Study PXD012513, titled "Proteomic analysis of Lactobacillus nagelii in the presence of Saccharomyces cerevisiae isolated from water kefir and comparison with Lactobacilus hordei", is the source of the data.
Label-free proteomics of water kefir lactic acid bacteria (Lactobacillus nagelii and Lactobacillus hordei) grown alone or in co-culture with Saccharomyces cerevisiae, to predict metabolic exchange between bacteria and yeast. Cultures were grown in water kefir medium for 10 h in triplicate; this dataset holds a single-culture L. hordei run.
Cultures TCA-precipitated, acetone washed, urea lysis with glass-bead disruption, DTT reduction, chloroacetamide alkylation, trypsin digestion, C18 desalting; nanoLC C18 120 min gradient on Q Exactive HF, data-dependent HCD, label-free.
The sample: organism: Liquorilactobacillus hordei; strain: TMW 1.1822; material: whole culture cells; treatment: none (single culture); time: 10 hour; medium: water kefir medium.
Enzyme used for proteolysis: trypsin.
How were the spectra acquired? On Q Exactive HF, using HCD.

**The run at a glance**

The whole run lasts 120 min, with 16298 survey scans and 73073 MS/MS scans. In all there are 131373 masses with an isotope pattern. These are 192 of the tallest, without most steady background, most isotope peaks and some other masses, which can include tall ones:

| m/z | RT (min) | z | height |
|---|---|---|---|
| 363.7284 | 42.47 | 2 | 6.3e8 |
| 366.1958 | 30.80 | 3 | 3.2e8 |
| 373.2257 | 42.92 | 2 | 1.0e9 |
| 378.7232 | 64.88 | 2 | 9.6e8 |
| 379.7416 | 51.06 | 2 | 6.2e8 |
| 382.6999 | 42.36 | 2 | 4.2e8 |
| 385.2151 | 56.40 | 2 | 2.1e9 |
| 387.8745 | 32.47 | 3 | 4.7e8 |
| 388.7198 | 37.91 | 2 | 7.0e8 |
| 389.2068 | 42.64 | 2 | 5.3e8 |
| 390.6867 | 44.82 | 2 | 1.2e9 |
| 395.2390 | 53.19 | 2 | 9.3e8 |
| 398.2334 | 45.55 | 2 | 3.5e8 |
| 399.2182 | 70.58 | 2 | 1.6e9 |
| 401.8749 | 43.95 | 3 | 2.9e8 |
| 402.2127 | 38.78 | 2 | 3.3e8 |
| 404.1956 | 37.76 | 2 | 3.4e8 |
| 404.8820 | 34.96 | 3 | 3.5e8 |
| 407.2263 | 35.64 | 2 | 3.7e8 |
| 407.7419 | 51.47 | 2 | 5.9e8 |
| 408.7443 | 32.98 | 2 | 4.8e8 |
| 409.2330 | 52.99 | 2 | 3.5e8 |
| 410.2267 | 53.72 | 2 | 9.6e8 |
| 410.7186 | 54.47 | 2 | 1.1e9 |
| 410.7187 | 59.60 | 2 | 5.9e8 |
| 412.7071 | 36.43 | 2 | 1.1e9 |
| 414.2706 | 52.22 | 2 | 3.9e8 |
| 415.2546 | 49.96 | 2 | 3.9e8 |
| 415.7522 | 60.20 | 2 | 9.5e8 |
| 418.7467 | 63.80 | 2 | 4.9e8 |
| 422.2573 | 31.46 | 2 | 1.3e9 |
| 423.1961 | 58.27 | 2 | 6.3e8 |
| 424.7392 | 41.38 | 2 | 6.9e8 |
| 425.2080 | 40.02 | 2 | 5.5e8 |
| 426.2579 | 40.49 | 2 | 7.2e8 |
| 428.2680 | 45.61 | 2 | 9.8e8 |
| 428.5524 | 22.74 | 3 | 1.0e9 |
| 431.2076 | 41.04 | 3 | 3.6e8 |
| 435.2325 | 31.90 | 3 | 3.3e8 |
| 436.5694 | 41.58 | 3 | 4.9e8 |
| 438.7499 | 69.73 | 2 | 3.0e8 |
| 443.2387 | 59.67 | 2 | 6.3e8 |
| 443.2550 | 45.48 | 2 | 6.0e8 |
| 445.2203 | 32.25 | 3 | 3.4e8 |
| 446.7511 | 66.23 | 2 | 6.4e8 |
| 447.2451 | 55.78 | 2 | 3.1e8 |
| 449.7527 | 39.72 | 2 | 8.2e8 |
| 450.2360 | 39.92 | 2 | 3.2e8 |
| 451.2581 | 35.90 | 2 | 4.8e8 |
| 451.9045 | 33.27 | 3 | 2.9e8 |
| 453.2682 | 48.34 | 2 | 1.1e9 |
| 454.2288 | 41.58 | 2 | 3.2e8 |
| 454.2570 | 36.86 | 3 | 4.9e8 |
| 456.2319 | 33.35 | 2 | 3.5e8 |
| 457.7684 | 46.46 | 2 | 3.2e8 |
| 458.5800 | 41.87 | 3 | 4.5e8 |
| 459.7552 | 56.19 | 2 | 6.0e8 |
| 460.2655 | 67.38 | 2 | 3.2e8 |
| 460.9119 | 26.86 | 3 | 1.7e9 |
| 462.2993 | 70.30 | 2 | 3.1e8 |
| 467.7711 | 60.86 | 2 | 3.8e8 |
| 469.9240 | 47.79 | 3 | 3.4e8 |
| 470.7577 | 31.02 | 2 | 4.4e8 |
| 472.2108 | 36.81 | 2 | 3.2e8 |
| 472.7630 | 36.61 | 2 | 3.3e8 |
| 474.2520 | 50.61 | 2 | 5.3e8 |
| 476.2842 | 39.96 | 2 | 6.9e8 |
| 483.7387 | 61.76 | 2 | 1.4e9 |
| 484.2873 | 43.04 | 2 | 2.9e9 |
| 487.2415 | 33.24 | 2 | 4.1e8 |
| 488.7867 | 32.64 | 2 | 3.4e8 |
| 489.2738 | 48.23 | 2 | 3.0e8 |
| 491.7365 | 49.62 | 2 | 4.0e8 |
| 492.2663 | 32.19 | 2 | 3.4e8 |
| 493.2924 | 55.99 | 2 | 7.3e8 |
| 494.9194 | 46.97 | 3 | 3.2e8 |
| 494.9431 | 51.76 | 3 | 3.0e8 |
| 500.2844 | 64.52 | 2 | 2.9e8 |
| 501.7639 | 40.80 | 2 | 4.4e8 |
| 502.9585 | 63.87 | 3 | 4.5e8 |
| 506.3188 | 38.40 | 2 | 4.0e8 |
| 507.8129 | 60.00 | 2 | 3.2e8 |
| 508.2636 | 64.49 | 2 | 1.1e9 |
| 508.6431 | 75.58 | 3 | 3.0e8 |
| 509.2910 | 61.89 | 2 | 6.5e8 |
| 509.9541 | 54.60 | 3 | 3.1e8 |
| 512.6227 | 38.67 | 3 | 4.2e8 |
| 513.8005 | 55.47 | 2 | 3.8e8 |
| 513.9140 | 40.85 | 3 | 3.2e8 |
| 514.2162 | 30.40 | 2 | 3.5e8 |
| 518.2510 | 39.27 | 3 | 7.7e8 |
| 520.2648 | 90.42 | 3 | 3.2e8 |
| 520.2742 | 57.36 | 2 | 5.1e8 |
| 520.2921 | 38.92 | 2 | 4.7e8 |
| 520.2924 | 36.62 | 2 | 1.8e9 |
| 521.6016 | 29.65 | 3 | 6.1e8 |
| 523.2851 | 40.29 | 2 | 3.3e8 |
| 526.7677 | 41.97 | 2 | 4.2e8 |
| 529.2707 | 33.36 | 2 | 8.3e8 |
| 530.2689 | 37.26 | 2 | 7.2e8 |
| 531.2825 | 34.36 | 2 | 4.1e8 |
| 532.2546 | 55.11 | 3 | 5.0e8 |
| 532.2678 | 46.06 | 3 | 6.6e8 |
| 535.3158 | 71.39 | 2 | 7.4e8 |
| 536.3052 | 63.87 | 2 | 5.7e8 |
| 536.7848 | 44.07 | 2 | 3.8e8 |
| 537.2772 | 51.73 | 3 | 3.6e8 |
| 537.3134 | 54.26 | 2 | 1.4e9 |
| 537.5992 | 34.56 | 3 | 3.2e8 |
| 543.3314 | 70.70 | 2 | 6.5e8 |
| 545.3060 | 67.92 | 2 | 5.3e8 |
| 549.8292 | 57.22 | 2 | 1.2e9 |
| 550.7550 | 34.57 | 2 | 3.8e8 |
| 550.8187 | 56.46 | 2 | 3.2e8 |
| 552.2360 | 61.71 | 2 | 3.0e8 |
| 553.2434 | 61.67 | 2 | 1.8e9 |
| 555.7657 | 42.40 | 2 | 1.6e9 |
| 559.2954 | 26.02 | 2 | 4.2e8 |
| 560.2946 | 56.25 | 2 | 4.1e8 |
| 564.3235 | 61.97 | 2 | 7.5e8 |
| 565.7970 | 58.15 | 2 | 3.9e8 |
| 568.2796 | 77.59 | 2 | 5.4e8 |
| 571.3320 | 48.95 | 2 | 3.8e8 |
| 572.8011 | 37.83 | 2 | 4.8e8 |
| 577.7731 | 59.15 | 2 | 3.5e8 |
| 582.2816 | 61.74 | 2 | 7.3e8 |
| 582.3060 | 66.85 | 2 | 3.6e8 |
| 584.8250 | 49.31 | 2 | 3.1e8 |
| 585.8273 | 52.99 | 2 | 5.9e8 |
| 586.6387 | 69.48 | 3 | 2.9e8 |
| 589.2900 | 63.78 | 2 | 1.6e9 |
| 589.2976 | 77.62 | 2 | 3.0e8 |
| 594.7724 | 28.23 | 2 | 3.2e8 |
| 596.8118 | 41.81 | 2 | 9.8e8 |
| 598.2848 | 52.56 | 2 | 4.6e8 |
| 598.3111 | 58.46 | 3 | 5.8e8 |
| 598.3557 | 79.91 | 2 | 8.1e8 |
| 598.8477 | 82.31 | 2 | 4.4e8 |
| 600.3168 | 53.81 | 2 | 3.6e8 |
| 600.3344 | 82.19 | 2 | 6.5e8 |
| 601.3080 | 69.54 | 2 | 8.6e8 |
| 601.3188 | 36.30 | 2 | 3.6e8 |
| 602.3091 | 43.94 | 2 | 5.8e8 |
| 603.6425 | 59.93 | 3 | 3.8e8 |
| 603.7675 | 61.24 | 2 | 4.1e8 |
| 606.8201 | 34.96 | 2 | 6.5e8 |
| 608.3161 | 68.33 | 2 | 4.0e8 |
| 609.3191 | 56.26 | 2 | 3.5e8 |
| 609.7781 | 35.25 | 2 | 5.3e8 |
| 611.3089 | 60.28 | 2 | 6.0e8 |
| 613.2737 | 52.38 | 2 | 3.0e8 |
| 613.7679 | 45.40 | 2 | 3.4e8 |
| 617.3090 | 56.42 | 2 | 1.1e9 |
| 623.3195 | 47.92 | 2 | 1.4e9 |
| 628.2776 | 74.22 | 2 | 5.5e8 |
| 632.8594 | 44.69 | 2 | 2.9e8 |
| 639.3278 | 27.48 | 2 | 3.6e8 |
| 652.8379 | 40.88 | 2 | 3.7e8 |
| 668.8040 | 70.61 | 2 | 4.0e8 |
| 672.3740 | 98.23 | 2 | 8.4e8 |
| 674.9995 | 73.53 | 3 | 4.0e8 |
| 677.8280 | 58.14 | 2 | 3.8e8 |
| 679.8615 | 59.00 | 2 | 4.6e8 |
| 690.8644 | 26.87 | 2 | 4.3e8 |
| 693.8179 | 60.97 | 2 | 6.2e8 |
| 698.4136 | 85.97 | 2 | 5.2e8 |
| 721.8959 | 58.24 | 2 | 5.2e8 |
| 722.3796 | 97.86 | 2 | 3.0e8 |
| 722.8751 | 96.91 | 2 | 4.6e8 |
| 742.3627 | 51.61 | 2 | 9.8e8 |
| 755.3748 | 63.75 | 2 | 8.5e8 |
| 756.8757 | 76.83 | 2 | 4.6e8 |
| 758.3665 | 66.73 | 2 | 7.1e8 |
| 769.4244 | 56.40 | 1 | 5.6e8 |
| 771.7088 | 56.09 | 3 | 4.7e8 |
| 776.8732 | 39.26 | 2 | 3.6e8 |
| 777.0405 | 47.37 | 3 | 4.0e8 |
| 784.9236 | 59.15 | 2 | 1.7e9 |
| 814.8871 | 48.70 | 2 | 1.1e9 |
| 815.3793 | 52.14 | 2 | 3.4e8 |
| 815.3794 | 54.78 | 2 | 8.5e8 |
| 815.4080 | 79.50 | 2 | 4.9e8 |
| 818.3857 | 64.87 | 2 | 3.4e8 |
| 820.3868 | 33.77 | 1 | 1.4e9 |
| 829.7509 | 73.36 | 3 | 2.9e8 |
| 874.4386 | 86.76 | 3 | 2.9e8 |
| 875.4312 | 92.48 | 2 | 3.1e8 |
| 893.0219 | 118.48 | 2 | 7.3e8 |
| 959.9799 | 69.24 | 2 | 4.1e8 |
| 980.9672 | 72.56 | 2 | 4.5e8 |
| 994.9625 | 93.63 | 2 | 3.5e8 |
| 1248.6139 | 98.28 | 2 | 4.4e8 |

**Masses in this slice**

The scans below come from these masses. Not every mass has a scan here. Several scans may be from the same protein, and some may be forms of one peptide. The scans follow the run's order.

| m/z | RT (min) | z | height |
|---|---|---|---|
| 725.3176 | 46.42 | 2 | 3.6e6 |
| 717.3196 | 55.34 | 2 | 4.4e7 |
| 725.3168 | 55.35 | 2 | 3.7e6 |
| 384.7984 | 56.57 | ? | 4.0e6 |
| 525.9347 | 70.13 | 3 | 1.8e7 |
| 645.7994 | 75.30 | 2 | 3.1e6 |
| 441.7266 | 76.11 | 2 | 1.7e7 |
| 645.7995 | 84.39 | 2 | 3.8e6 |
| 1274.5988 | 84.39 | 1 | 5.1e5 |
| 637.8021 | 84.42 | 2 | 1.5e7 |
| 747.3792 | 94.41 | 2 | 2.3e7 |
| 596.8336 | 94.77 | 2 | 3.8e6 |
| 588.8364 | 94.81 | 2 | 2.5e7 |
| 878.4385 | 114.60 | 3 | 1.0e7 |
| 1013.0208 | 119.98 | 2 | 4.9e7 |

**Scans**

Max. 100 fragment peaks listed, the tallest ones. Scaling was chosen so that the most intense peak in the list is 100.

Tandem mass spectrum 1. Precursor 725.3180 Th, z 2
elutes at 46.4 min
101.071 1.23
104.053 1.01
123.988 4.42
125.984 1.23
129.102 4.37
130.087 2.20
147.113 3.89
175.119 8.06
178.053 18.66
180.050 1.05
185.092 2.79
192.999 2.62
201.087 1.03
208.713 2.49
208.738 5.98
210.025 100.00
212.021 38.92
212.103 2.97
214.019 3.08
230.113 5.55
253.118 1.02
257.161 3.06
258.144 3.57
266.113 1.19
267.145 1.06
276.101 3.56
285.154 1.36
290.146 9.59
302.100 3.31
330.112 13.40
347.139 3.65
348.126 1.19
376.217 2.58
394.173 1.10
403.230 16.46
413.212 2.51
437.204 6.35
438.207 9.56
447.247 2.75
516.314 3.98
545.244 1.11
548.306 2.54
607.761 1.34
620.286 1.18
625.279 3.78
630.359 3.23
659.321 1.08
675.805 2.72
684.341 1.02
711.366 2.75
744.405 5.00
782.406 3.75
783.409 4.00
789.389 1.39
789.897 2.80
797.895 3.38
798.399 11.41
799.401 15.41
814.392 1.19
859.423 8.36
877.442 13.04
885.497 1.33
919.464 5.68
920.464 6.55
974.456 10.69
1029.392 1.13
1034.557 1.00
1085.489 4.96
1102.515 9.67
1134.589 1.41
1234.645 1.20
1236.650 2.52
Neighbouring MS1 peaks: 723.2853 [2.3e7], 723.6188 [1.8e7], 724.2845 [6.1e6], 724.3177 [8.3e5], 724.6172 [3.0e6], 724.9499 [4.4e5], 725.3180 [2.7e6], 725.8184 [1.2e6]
Best hit: EAM[+15.9949]QDDNNILDR
P(correct): 99%
Ion assignments: 101.07 immonium Q | 104.05 immonium M | 175.12 y1 | 201.09 b2 | 290.15 y2 | 330.11 b3-H2O | 347.14 internal AM[+15.9949]Q | 348.13 b3 | 403.23 y3 | 516.31 y4 | 625.28 y10^2+ | 630.36 y5 | 744.41 y6 | 859.42 y7 | 974.46 y8 | 1029.39 b9-H2O | 1085.49 y9-NH3 | 1102.52 y9

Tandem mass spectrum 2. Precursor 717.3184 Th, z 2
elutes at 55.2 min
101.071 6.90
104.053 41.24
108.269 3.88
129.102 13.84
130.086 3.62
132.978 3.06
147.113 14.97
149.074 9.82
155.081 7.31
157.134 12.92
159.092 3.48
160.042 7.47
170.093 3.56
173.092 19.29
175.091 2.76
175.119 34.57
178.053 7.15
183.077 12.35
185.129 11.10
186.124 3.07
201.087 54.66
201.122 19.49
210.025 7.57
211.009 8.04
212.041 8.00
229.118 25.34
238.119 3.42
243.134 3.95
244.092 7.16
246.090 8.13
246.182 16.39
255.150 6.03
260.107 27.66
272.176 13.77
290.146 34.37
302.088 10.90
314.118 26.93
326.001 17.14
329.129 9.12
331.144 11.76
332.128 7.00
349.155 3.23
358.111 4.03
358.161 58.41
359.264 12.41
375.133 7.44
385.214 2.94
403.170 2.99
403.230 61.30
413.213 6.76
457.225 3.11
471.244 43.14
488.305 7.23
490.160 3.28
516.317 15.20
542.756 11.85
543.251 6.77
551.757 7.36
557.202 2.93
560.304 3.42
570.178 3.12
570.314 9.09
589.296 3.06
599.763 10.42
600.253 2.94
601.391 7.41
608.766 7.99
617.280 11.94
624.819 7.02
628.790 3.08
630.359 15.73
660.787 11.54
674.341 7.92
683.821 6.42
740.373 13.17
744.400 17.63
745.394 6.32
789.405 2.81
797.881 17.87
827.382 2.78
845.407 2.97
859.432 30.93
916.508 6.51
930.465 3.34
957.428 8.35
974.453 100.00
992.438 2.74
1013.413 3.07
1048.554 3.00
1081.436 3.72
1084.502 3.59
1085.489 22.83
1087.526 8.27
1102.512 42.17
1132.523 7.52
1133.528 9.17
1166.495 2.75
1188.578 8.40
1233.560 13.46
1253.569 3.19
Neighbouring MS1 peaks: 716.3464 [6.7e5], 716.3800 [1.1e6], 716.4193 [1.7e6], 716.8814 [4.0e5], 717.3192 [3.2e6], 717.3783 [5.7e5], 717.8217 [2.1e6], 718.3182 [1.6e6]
Compared with scan 1, this peptide measures about 16.00 Da lighter. Recurring here: scan 1's y2, y3, y4, y5, y6, y7, y8 and y9. Moved by the same mass, divided by the ion's charge: scan 1's b3 to 332.13, y10^2+ to 617.28.
Best hit: EAMQDDNNILDR
P(correct): 99%
Ion assignments: 101.07 immonium Q | 104.05 immonium M | 173.09 a2 | 175.12 y1 | 183.08 b2-H2O | 201.09 b2 | 201.12 internal LD-CO | 229.12 internal LD | 244.09 internal QD | 260.11 internal MQ | 290.15 y2 | 314.12 b3-H2O | 331.14 internal AMQ | 332.13 b3 | 375.13 internal MQD | 403.23 y3 | 490.16 internal MQDD | 516.32 y4 | 542.76 y9-H2O^2+ | 543.25 y9-NH3^2+ | 551.76 y9^2+ | 557.20 b5-H2O | 608.77 y10-NH3^2+ | 617.28 y10^2+ | 630.36 y5 | 744.40 y6 | 859.43 y7 | 957.43 y8-NH3 | 974.45 y8 | 1084.50 y9-H2O | 1085.49 y9-NH3 | 1102.51 y9 | 1233.56 y10

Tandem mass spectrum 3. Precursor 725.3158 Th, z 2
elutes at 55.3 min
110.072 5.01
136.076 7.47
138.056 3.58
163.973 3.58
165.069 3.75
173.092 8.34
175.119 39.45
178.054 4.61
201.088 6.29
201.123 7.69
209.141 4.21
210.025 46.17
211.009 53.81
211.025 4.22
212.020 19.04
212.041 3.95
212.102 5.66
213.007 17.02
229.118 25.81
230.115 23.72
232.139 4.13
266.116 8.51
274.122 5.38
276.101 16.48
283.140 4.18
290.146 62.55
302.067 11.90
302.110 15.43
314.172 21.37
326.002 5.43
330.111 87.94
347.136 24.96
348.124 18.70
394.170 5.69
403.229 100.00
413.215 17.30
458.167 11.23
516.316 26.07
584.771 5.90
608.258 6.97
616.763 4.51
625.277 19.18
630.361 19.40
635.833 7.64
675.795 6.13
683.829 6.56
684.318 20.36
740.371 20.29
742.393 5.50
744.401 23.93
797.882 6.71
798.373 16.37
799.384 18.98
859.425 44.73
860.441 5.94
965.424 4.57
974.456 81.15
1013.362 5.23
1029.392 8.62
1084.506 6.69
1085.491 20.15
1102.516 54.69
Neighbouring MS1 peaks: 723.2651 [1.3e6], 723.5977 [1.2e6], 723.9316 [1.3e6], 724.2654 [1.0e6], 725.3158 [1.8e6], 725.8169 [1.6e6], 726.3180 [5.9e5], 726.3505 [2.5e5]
Same precursor as scan 1, but 9 min later. Shared peaks include that scan's y3, y4, y5, y6, y7, y8, y9 and y10^2+.
Best hit: EAM[+15.9949]QDDNNILDR
P(correct): 99%
Ion assignments: 173.09 a2 | 175.12 y1 | 201.09 b2 | 201.12 internal LD-CO | 229.12 internal LD | 276.10 internal M[+15.9949]Q | 290.15 y2 | 330.11 b3-H2O | 348.12 b3 | 403.23 y3 | 458.17 b4-H2O | 516.32 y4 | 616.76 y10-NH3^2+ | 625.28 y10^2+ | 630.36 y5 | 744.40 y6 | 859.43 y7 | 974.46 y8 | 1029.39 b9-H2O | 1084.51 y9-H2O | 1085.49 y9-NH3 | 1102.52 y9

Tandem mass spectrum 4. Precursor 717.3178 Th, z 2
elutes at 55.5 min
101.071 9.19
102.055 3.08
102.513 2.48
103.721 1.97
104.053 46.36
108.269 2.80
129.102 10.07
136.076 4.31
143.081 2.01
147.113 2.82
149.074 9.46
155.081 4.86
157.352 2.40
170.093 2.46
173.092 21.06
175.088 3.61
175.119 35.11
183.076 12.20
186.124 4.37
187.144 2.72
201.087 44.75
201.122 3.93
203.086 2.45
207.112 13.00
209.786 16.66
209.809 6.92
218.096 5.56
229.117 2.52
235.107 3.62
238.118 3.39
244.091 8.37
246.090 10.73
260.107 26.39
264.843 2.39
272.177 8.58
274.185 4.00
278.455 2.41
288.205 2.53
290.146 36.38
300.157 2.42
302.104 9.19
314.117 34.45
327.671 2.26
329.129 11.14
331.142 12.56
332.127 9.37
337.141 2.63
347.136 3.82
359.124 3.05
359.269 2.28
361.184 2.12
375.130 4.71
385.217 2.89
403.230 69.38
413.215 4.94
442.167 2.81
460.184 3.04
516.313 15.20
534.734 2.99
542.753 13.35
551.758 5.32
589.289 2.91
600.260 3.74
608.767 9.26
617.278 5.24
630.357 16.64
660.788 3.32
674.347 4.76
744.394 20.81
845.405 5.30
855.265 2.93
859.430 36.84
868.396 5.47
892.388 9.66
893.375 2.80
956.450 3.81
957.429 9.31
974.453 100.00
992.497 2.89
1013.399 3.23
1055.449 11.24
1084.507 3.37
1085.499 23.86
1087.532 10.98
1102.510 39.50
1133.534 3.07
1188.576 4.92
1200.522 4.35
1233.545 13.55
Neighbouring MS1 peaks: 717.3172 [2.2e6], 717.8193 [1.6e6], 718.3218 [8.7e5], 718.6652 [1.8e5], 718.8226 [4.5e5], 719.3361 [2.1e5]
Same precursor as scan 2 and at about the same time. Shared peaks include scan 2's y5, y6, y7, y8, y9, y9^2+, y10 and y10^2+.
Best hit: EAMQDDNNILDR
P(correct): 99%
Ion assignments: 101.07 immonium Q | 102.06 a1 | 104.05 immonium M | 173.09 a2 | 175.09 internal AM-CO | 175.12 y1 | 183.08 b2-H2O | 201.09 b2 | 201.12 internal LD-CO | 203.09 internal AM | 229.12 internal LD | 244.09 internal QD | 260.11 internal MQ | 290.15 y2 | 314.12 b3-H2O | 331.14 internal AMQ | 332.13 b3 | 375.13 internal MQD | 385.22 y3-H2O | 403.23 y3 | 460.18 b4 | 516.31 y4 | 542.75 y9-H2O^2+ | 551.76 y9^2+ | 608.77 y10-NH3^2+ | 617.28 y10^2+ | 630.36 y5 | 744.39 y6 | 859.43 y7 | 956.45 y8-H2O | 957.43 y8-NH3 | 974.45 y8 | 1013.40 b9-H2O | 1084.51 y9-H2O | 1102.51 y9 | 1233.55 y10

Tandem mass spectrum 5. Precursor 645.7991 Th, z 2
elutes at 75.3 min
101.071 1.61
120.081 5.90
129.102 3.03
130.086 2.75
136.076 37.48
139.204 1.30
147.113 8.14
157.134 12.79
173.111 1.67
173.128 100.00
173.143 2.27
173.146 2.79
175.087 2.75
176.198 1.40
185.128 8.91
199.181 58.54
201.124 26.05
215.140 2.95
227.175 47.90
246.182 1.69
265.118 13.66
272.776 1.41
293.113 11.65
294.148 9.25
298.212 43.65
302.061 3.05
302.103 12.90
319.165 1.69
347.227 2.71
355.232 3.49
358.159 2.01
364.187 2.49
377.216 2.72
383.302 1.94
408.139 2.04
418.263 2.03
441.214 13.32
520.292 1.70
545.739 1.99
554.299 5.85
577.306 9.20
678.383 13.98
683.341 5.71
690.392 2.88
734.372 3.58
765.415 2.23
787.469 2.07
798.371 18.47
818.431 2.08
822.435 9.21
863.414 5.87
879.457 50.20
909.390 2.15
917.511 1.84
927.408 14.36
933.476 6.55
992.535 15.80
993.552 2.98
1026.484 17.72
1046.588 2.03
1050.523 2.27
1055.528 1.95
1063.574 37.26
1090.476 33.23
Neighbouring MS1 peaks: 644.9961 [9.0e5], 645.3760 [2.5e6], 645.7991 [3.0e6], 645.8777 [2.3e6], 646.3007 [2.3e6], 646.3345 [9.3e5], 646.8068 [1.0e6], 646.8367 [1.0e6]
Best hit: SIYEDELFM[+15.9949]K
P(correct): 99%
Ion assignments: 120.08 immonium F | 129.10 y1-H2O | 130.09 y1-NH3 | 136.08 immonium Y | 147.11 y1 | 173.13 a2 | 201.12 b2 | 294.15 y2 | 358.16 internal DEL | 364.19 b3 | 377.22 y3-CH4SO | 408.14 internal YED | 441.21 y3 | 545.74 y8^2+ | 554.30 y4 | 683.34 y5 | 734.37 y6-CH4SO | 798.37 y6 | 863.41 y7-CH4SO | 909.39 y7-H2O | 927.41 y7 | 1090.48 y8
Another precursor seems to contribute: LIALGGSPYATVK, 2+, precursor 645.38. Ions: 227.18 b2 | 246.18 y2 | 298.21 b3 | 347.23 y3 | 418.26 y4 | 678.38 y6 | 765.42 y7 | 822.44 y8 | 879.46 y9 | 992.54 y10 | 1063.57 y11

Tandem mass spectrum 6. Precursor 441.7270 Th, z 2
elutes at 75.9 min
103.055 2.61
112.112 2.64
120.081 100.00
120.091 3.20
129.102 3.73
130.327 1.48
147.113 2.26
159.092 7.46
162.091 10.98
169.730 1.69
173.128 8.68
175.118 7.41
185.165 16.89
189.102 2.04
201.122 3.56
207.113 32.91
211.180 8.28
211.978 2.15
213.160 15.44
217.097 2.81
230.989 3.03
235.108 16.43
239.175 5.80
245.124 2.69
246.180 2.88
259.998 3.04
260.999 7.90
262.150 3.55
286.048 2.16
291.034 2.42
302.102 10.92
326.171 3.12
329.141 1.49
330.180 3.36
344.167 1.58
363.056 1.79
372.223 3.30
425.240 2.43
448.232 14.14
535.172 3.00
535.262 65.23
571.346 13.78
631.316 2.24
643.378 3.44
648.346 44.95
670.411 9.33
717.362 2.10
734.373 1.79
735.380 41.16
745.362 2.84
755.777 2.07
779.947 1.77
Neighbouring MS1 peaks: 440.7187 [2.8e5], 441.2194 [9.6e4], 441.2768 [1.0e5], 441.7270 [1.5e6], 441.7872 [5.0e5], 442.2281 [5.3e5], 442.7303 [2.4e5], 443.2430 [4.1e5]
Best hit: AYLWSSR
P(correct): 50%
Ion assignments: 159.09 immonium W | 175.12 y1 | 207.11 a2 | 217.10 b2-H2O | 235.11 b2 | 245.12 y2-NH3 | 262.15 y2 | 330.18 b3-H2O | 535.26 y4 | 631.32 y5-NH3 | 648.35 y5

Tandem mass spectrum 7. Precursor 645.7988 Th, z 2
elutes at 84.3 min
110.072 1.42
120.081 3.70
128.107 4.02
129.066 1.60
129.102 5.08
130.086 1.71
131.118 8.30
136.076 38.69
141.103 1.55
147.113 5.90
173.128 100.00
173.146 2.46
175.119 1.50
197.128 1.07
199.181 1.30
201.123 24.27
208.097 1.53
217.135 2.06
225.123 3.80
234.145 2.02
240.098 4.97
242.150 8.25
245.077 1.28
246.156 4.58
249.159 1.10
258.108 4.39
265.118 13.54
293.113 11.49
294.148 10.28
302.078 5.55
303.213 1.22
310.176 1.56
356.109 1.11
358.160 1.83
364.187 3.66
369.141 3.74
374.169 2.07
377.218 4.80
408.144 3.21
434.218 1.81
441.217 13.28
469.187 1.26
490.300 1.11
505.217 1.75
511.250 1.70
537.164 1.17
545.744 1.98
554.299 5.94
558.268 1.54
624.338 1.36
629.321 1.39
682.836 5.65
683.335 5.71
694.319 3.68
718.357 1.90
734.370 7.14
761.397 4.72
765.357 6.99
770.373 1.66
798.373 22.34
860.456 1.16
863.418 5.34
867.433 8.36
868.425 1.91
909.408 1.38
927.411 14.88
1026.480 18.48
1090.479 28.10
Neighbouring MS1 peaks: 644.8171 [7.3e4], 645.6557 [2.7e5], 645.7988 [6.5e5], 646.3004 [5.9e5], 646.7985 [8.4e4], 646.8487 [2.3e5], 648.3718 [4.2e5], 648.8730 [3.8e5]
Same precursor as scan 5, but 9 min later. Recurring here: scan 5's y2, y3, y4, y5, y6, y7, y8 and y8^2+.
Best hit: SIYEDELFM[+15.9949]K
P(correct): 99%
Ion assignments: 120.08 immonium F | 129.10 y1-H2O | 130.09 y1-NH3 | 136.08 immonium Y | 147.11 y1 | 173.13 a2 | 201.12 b2 | 245.08 internal ED | 265.12 internal YE-CO | 293.11 internal YE | 294.15 y2 | 358.16 internal DEL | 364.19 b3 | 377.22 y3-CH4SO | 441.22 y3 | 490.30 y4-CH4SO | 545.74 y8^2+ | 554.30 y4 | 683.34 y5 | 734.37 y6-CH4SO | 798.37 y6 | 863.42 y7-CH4SO | 909.41 y7-H2O | 927.41 y7 | 1026.48 y8-CH4SO | 1090.48 y8

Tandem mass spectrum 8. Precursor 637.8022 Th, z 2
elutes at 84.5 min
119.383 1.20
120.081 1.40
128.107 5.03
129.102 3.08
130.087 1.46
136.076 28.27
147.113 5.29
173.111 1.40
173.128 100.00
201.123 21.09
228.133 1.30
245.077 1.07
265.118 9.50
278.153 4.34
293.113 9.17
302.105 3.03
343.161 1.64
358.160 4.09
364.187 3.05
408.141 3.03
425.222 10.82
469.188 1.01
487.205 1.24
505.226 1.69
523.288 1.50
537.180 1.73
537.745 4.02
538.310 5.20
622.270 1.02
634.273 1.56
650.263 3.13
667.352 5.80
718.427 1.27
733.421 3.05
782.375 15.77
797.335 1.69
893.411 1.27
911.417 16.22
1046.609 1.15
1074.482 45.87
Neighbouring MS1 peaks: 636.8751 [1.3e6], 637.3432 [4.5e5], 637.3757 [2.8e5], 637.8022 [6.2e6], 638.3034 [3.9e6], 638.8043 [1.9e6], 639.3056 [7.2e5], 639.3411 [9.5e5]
Against scan 7, this peptide measures about 15.99 Da lighter. Shared peaks include that scan's b2, b3 and y1. Shifted by that mass: that scan's y2 to 278.15, y3 to 425.22, y4 to 538.31, y5 to 667.35, y6 to 782.38.
Best hit: SIYEDELFMK
P(correct): 99%
Ion assignments: 120.08 immonium F | 129.10 y1-H2O | 130.09 y1-NH3 | 136.08 immonium Y | 147.11 y1 | 173.13 a2 | 201.12 b2 | 245.08 internal ED | 265.12 internal YE-CO | 278.15 y2 | 293.11 internal YE | 358.16 internal DEL | 364.19 b3 | 408.14 internal YED | 425.22 y3 | 487.21 internal EDEL | 505.23 internal DELF | 537.18 internal YEDE | 537.75 y8^2+ | 538.31 y4 | 667.35 y5 | 782.38 y6 | 893.41 y7-H2O | 911.42 y7 | 1074.48 y8

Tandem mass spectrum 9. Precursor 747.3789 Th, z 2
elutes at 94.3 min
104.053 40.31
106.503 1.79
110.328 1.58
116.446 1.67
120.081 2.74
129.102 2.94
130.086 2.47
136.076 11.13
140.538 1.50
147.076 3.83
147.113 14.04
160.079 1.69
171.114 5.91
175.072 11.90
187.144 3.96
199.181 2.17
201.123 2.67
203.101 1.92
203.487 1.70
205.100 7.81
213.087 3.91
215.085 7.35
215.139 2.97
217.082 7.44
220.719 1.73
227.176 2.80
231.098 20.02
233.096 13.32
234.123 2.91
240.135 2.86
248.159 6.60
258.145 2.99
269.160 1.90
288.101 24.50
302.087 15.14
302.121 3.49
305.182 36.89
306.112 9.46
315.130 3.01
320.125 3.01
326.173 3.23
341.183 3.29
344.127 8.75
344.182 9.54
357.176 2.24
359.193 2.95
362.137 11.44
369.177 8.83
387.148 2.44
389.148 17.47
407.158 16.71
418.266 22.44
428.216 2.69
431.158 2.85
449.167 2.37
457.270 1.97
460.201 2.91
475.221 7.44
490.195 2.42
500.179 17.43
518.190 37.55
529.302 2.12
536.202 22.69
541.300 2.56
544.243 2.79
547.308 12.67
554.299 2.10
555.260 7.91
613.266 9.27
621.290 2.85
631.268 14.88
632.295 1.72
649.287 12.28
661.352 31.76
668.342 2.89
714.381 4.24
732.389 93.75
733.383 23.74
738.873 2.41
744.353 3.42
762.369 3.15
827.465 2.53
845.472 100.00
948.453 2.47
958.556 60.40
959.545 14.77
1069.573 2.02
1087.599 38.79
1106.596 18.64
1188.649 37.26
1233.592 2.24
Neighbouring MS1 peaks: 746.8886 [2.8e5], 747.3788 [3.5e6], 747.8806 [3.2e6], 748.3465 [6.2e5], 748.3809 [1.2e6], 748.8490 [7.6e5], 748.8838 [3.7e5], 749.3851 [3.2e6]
Best hit: SSMTEILANELGTK
P(correct): 99%
Ion assignments: 104.05 immonium M | 129.10 y1-H2O | 130.09 y1-NH3 | 147.08 a2 | 147.11 y1 | 171.11 internal LG | 175.07 b2 | 199.18 internal IL-CO | 203.10 internal TE-CO | 205.10 internal MT-CO | 213.09 internal TE-H2O | 215.09 internal MT-H2O | 227.18 internal IL | 231.10 internal TE | 233.10 internal MT | 248.16 y2 | 288.10 b3-H2O | 305.18 y3 | 306.11 b3 | 315.13 internal ANE | 320.13 internal SMT | 326.17 internal TEI-H2O | 344.13 internal MTE-H2O | 344.18 internal TEI | 357.18 internal NEL | 362.14 internal MTE | 389.15 b4-H2O | 407.16 b4 | 418.27 y4 | 428.22 internal LANE | 449.17 internal SMTE | 475.22 internal MTEI | 518.19 b5-H2O | 529.30 y5-H2O | 536.20 b5 | 547.31 y5 | 621.29 a6 | 649.29 b6 | 661.35 y6 | 714.38 y7-H2O | 732.39 y7 | 744.35 b7-H2O | 762.37 b7 | 827.47 y8-H2O | 845.47 y8 | 958.56 y9 | 1087.60 y10 | 1188.65 y11

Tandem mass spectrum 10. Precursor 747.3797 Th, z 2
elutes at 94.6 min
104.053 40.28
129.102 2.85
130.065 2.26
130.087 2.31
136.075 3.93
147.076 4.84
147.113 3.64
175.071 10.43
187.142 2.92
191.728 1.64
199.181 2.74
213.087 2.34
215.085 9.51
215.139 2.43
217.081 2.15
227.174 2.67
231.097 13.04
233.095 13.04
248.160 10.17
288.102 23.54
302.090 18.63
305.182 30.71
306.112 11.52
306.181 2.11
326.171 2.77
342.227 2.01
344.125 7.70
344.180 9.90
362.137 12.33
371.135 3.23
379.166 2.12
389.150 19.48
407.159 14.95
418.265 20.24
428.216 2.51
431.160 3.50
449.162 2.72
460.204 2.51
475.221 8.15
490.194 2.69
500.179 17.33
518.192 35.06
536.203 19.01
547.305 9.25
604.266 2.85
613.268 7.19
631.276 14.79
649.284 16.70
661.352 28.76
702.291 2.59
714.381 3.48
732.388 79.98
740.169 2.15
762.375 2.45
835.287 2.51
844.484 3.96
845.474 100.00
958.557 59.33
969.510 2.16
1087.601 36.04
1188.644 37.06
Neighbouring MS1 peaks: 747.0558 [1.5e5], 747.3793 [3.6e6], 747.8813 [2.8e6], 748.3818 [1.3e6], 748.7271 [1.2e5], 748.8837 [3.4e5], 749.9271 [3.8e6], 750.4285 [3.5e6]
Same precursor as scan 9 and at about the same time. Shared peaks include that scan's y4, y5, y6, y7, y8, y9, y10 and y11.
Best hit: SSMTEILANELGTK
P(correct): 99%
Ion assignments: 104.05 immonium M | 129.10 y1-H2O | 130.09 y1-NH3 | 147.08 a2 | 147.11 y1 | 175.07 b2 | 199.18 internal IL-CO | 213.09 internal TE-H2O | 215.09 internal MT-H2O | 227.17 internal IL | 231.10 internal TE | 233.10 internal MT | 248.16 y2 | 288.10 b3-H2O | 305.18 y3 | 306.11 b3 | 326.17 internal TEI-H2O | 344.13 internal MTE-H2O | 344.18 internal TEI | 362.14 internal MTE | 379.17 a4 | 389.15 b4-H2O | 407.16 b4 | 418.27 y4 | 428.22 internal LANE | 475.22 internal MTEI | 518.19 b5-H2O | 536.20 b5 | 547.31 y5 | 631.28 b6-H2O | 649.28 b6 | 661.35 y6 | 714.38 y7-H2O | 732.39 y7 | 762.38 b7 | 845.47 y8 | 958.56 y9 | 1087.60 y10 | 1188.64 y11

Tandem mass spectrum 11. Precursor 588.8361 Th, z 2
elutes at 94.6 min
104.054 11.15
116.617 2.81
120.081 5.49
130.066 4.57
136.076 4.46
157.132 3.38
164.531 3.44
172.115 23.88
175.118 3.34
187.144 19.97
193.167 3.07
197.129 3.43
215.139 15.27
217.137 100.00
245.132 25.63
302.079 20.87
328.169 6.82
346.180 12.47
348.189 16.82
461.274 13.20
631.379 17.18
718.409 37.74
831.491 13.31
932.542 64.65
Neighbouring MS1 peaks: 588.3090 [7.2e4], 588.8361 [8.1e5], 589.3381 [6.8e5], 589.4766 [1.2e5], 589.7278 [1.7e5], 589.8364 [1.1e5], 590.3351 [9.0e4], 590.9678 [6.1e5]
Best hit: MITLSGIIGSGK
P(correct): 99%
Ion assignments: 104.05 immonium M | 187.14 internal IT-CO | 197.13 internal IT-H2O | 215.14 internal IT | 217.14 a2 | 245.13 b2 | 328.17 b3-H2O | 346.18 b3 | 348.19 y4 | 461.27 y5 | 631.38 y7 | 718.41 y8 | 831.49 y9 | 932.54 y10

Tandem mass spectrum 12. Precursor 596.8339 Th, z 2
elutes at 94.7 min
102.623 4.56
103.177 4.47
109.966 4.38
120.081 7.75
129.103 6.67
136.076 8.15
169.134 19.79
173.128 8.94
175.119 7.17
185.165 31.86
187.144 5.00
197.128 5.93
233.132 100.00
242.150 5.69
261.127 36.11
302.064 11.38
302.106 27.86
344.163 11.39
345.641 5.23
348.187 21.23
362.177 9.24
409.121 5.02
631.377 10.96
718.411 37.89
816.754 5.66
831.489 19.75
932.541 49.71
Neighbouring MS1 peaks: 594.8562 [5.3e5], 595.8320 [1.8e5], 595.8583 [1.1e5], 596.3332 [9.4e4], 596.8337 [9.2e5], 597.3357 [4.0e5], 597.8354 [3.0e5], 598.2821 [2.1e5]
Against scan 11, the neutral mass is about 16.00 Da heavier. The peaks in common include scan 11's y4, y7, y8, y9 and y10. Shifted by that mass: that scan's b2 to 261.13, b3 to 362.18.
Best hit: M[+15.9949]ITLSGIIGSGK
P(correct): 90%
Ion assignments: 129.10 y1-H2O | 197.13 b2-CH4SO | 233.13 a2 | 261.13 b2 | 344.16 b3-H2O | 348.19 y4 | 362.18 b3 | 631.38 y7 | 718.41 y8 | 831.49 y9 | 932.54 y10

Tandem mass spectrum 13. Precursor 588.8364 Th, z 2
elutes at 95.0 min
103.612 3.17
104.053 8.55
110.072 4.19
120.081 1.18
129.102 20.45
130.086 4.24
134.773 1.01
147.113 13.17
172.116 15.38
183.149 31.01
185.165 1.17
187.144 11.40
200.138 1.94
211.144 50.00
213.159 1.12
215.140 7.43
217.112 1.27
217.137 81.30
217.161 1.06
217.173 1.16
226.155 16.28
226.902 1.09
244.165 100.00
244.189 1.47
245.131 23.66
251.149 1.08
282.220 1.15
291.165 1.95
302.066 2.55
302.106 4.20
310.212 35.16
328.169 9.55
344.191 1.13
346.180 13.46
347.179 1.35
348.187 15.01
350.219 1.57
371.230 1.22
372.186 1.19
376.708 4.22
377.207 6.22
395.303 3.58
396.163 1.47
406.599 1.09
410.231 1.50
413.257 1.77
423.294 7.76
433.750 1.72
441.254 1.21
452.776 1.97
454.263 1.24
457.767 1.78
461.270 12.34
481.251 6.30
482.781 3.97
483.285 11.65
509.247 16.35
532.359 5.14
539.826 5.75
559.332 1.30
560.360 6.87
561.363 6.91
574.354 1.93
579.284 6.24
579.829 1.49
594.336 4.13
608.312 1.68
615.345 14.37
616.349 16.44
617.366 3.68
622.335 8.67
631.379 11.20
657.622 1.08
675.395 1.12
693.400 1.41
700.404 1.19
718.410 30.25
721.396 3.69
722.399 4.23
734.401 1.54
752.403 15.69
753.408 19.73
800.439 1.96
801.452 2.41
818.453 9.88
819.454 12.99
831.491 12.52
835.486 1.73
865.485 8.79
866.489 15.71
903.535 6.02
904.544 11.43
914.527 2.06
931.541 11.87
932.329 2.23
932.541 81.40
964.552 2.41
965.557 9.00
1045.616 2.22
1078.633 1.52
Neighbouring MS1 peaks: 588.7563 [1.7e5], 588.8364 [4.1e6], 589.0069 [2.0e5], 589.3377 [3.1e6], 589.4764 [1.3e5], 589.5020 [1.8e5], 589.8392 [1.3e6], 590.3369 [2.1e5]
Same precursor as scan 11 and at about the same time. The peaks in common include that scan's b2, b3, y4, y5, y7, y8, y9 and y10.
Best hit: MITLSGIIGSGK
P(correct): 99%
Ion assignments: 104.05 immonium M | 129.10 y1-H2O | 130.09 y1-NH3 | 147.11 y1 | 217.14 a2 | 245.13 b2 | 291.17 y3 | 328.17 b3-H2O | 346.18 b3 | 348.19 y4 | 371.23 internal LSGI | 441.25 b4-H2O | 457.77 y10-H2O^2+ | 461.27 y5 | 574.35 y6 | 579.83 p-H2O^2+ | 631.38 y7 | 700.40 y8-H2O | 718.41 y8 | 831.49 y9 | 914.53 y10-H2O | 932.54 y10 | 1045.62 y11

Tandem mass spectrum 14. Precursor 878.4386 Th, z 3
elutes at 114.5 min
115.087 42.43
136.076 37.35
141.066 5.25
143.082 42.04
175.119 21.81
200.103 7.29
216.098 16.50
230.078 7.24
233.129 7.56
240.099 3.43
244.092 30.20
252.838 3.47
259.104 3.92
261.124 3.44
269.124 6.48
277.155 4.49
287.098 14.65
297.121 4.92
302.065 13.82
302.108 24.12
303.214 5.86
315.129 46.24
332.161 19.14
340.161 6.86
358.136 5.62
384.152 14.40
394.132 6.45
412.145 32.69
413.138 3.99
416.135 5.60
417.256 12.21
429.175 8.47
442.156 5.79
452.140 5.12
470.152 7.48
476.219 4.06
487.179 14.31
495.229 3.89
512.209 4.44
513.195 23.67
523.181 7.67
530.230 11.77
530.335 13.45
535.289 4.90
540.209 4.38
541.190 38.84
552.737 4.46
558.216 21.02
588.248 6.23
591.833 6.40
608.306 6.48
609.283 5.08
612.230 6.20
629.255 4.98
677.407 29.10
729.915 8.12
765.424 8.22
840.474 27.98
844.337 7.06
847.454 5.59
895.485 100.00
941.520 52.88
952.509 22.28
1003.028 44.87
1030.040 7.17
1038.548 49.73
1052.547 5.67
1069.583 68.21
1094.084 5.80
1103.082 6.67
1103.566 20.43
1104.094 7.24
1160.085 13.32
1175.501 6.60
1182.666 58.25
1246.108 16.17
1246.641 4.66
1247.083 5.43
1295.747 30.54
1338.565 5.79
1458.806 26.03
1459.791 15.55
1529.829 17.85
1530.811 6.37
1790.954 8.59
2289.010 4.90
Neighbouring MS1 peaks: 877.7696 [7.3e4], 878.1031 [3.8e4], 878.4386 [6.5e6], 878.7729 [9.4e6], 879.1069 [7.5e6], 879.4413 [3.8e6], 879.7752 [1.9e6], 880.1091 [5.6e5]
Best hit: AAGDNEATNPYAYLLQTYFLNKR
P(correct): 99%
Ion assignments: 115.09 a2 | 136.08 immonium Y | 143.08 b2 | 175.12 y1 | 200.10 b3 | 216.10 internal TN | 230.08 internal DN | 233.13 internal PY-CO | 244.09 internal NE | 261.12 internal PY | 277.16 internal YL | 287.10 internal GDN | 297.12 b4-H2O | 303.21 y2 | 315.13 b4 | 332.16 internal PYA | 358.14 internal AGDN | 412.15 b5-NH3 | 417.26 y3 | 429.18 b5 | 530.34 y4 | 535.29 y8^2+ | 540.21 b6-H2O | 541.19 b6-NH3 | 558.22 b6 | 591.83 y9^2+ | 608.31 internal PYAYL | 612.23 b7-NH3 | 629.26 b7 | 677.41 y5 | 729.92 y11^2+ | 765.42 y12^2+ | 840.47 y6 | 844.34 b9 | 895.49 y14^2+ | 941.52 y7 | 952.51 y15^2+ | 1003.03 y16^2+ | 1030.04 y17-NH3^2+ | 1038.55 y17^2+ | 1052.55 y8-NH3 | 1069.58 y8 | 1094.08 y18-H2O^2+ | 1103.08 y18^2+ | 1160.09 y19^2+ | 1175.50 b12 | 1182.67 y9 | 1246.11 y21^2+ | 1295.75 y10 | 1338.57 b13 | 1458.81 y11 | 1529.83 y12

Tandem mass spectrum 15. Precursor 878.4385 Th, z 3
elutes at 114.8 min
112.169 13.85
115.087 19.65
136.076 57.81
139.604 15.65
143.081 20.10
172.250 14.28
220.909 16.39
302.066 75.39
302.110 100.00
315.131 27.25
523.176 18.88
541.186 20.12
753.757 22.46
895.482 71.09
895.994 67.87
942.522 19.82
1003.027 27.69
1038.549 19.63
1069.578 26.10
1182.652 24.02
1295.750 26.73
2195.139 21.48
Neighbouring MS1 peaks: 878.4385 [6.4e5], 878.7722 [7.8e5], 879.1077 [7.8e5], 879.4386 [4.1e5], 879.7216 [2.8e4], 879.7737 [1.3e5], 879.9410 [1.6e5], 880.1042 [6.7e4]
Same precursor as scan 14 and at about the same time. Shared peaks include that scan's b2, b4, y8, y9, y10, y14^2+, y16^2+ and y17^2+.
Best hit: AAGDNEATNPYAYLLQTYFLNKR
P(correct): 90%
Ion assignments: 115.09 a2 | 136.08 immonium Y | 143.08 b2 | 315.13 b4 | 541.19 b6-NH3 | 895.48 y14^2+ | 1003.03 y16^2+ | 1038.55 y17^2+ | 1069.58 y8 | 1182.65 y9 | 1295.75 y10

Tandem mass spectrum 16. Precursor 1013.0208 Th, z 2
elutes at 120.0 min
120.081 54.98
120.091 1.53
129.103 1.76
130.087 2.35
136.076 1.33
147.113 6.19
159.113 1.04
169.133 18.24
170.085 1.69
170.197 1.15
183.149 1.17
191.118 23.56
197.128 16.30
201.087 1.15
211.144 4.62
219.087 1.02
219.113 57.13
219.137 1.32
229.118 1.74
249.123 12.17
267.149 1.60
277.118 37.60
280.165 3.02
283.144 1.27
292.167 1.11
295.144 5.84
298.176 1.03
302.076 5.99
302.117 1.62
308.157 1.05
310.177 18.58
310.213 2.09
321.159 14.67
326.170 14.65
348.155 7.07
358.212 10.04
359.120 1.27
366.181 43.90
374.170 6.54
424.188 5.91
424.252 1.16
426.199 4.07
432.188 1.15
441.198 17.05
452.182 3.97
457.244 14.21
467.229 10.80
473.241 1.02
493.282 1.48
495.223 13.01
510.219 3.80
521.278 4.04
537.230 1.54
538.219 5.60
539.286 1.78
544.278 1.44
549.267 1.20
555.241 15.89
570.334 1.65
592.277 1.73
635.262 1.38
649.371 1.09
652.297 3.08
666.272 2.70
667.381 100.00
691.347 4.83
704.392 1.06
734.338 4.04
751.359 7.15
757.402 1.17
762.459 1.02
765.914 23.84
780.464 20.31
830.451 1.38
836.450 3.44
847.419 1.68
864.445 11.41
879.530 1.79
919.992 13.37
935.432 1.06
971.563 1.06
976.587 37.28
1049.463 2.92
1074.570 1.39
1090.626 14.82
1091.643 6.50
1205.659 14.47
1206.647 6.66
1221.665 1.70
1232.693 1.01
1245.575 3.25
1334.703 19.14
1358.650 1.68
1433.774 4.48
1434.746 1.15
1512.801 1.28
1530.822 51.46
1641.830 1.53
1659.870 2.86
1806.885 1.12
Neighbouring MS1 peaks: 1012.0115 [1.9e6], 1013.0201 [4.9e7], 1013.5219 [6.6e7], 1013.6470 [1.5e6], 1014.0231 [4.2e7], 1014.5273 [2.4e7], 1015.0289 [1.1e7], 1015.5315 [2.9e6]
Best hit: AFFEPVEDNPVLPLFYK
P(correct): 99%
Ion assignments: 120.08 immonium F | 129.10 y1-H2O | 130.09 y1-NH3 | 136.08 immonium Y | 147.11 y1 | 169.13 internal PV-CO | 183.15 internal LP-CO | 191.12 a2 | 197.13 internal PV | 211.14 internal LP | 219.11 b2 | 229.12 internal VE | 249.12 internal FE-CO | 267.15 internal FF-CO | 277.12 internal FE | 292.17 y2-H2O | 295.14 internal FF | 310.18 y2 | 310.21 internal PVL | 326.17 internal EPV | 358.21 internal PLF | 359.12 internal EDN | 366.18 b3 | 374.17 internal FEP | 424.19 internal FFE | 426.20 internal DNPV | 441.20 internal PVED | 457.24 y3 | 467.23 a4 | 473.24 internal FEPV | 495.22 b4 | 521.28 internal PLFY | 555.24 internal PVEDN | 570.33 y4 | 592.28 b5 | 652.30 internal PVEDNP | 667.38 y5 | 691.35 b6 | 757.40 y13-NH3^2+ | 765.91 y13^2+ | 780.46 y6 | 879.53 y7 | 976.59 y8 | 1049.46 b9 | 1090.63 y9 | 1205.66 y10 | 1245.58 b11 | 1334.70 y11 | 1358.65 b12 | 1433.77 y12 | 1512.80 y13-H2O | 1530.82 y13 | 1659.87 y14

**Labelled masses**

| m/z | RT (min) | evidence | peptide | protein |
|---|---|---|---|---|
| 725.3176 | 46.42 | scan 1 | EAM[+15.9949]QDDNNILDR | Deoxynucleoside kinase (A0A3Q8CBT7) |
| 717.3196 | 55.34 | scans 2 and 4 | EAMQDDNNILDR | Deoxynucleoside kinase (A0A3Q8CBT7) |
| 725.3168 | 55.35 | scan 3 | EAM[+15.9949]QDDNNILDR | Deoxynucleoside kinase (A0A3Q8CBT7) |
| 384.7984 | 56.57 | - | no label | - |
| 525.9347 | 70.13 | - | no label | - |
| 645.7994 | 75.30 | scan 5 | SIYEDELFM[+15.9949]K | Deoxynucleoside kinase (A0A3Q8CBT7) |
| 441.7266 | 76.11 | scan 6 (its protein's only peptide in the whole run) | AYLWSSR (uncertain) | TEL1, if the peptide is right (rests on one peptide) |
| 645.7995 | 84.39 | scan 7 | SIYEDELFM[+15.9949]K | Deoxynucleoside kinase (A0A3Q8CBT7) |
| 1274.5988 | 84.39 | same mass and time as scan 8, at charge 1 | SIYEDELFMK | Deoxynucleoside kinase (A0A3Q8CBT7) |
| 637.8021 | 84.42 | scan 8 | SIYEDELFMK | Deoxynucleoside kinase (A0A3Q8CBT7) |
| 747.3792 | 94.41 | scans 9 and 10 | SSMTEILANELGTK | Deoxynucleoside kinase (A0A3Q8CBT7) |
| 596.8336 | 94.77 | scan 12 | M[+15.9949]ITLSGIIGSGK | Deoxynucleoside kinase (A0A3Q8CBT7) |
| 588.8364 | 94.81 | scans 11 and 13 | MITLSGIIGSGK | Deoxynucleoside kinase (A0A3Q8CBT7) |
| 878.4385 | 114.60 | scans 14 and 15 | AAGDNEATNPYAYLLQTYFLNKR | Deoxynucleoside kinase (A0A3Q8CBT7) |
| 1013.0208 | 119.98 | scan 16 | AFFEPVEDNPVLPLFYK | Deoxynucleoside kinase (A0A3Q8CBT7) |

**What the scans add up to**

- Scans 1, 2, 3, 4, 5, 7, 8, 9, 10, 11, 12, 13, 14, 15 and 16: 6 peptides of Deoxynucleoside kinase (BSQ49_00210, A0A3Q8CBT7, Liquorilactobacillus hordei). These scans cover residues 1-43, 53-75 and 81-102 of its 244 residues.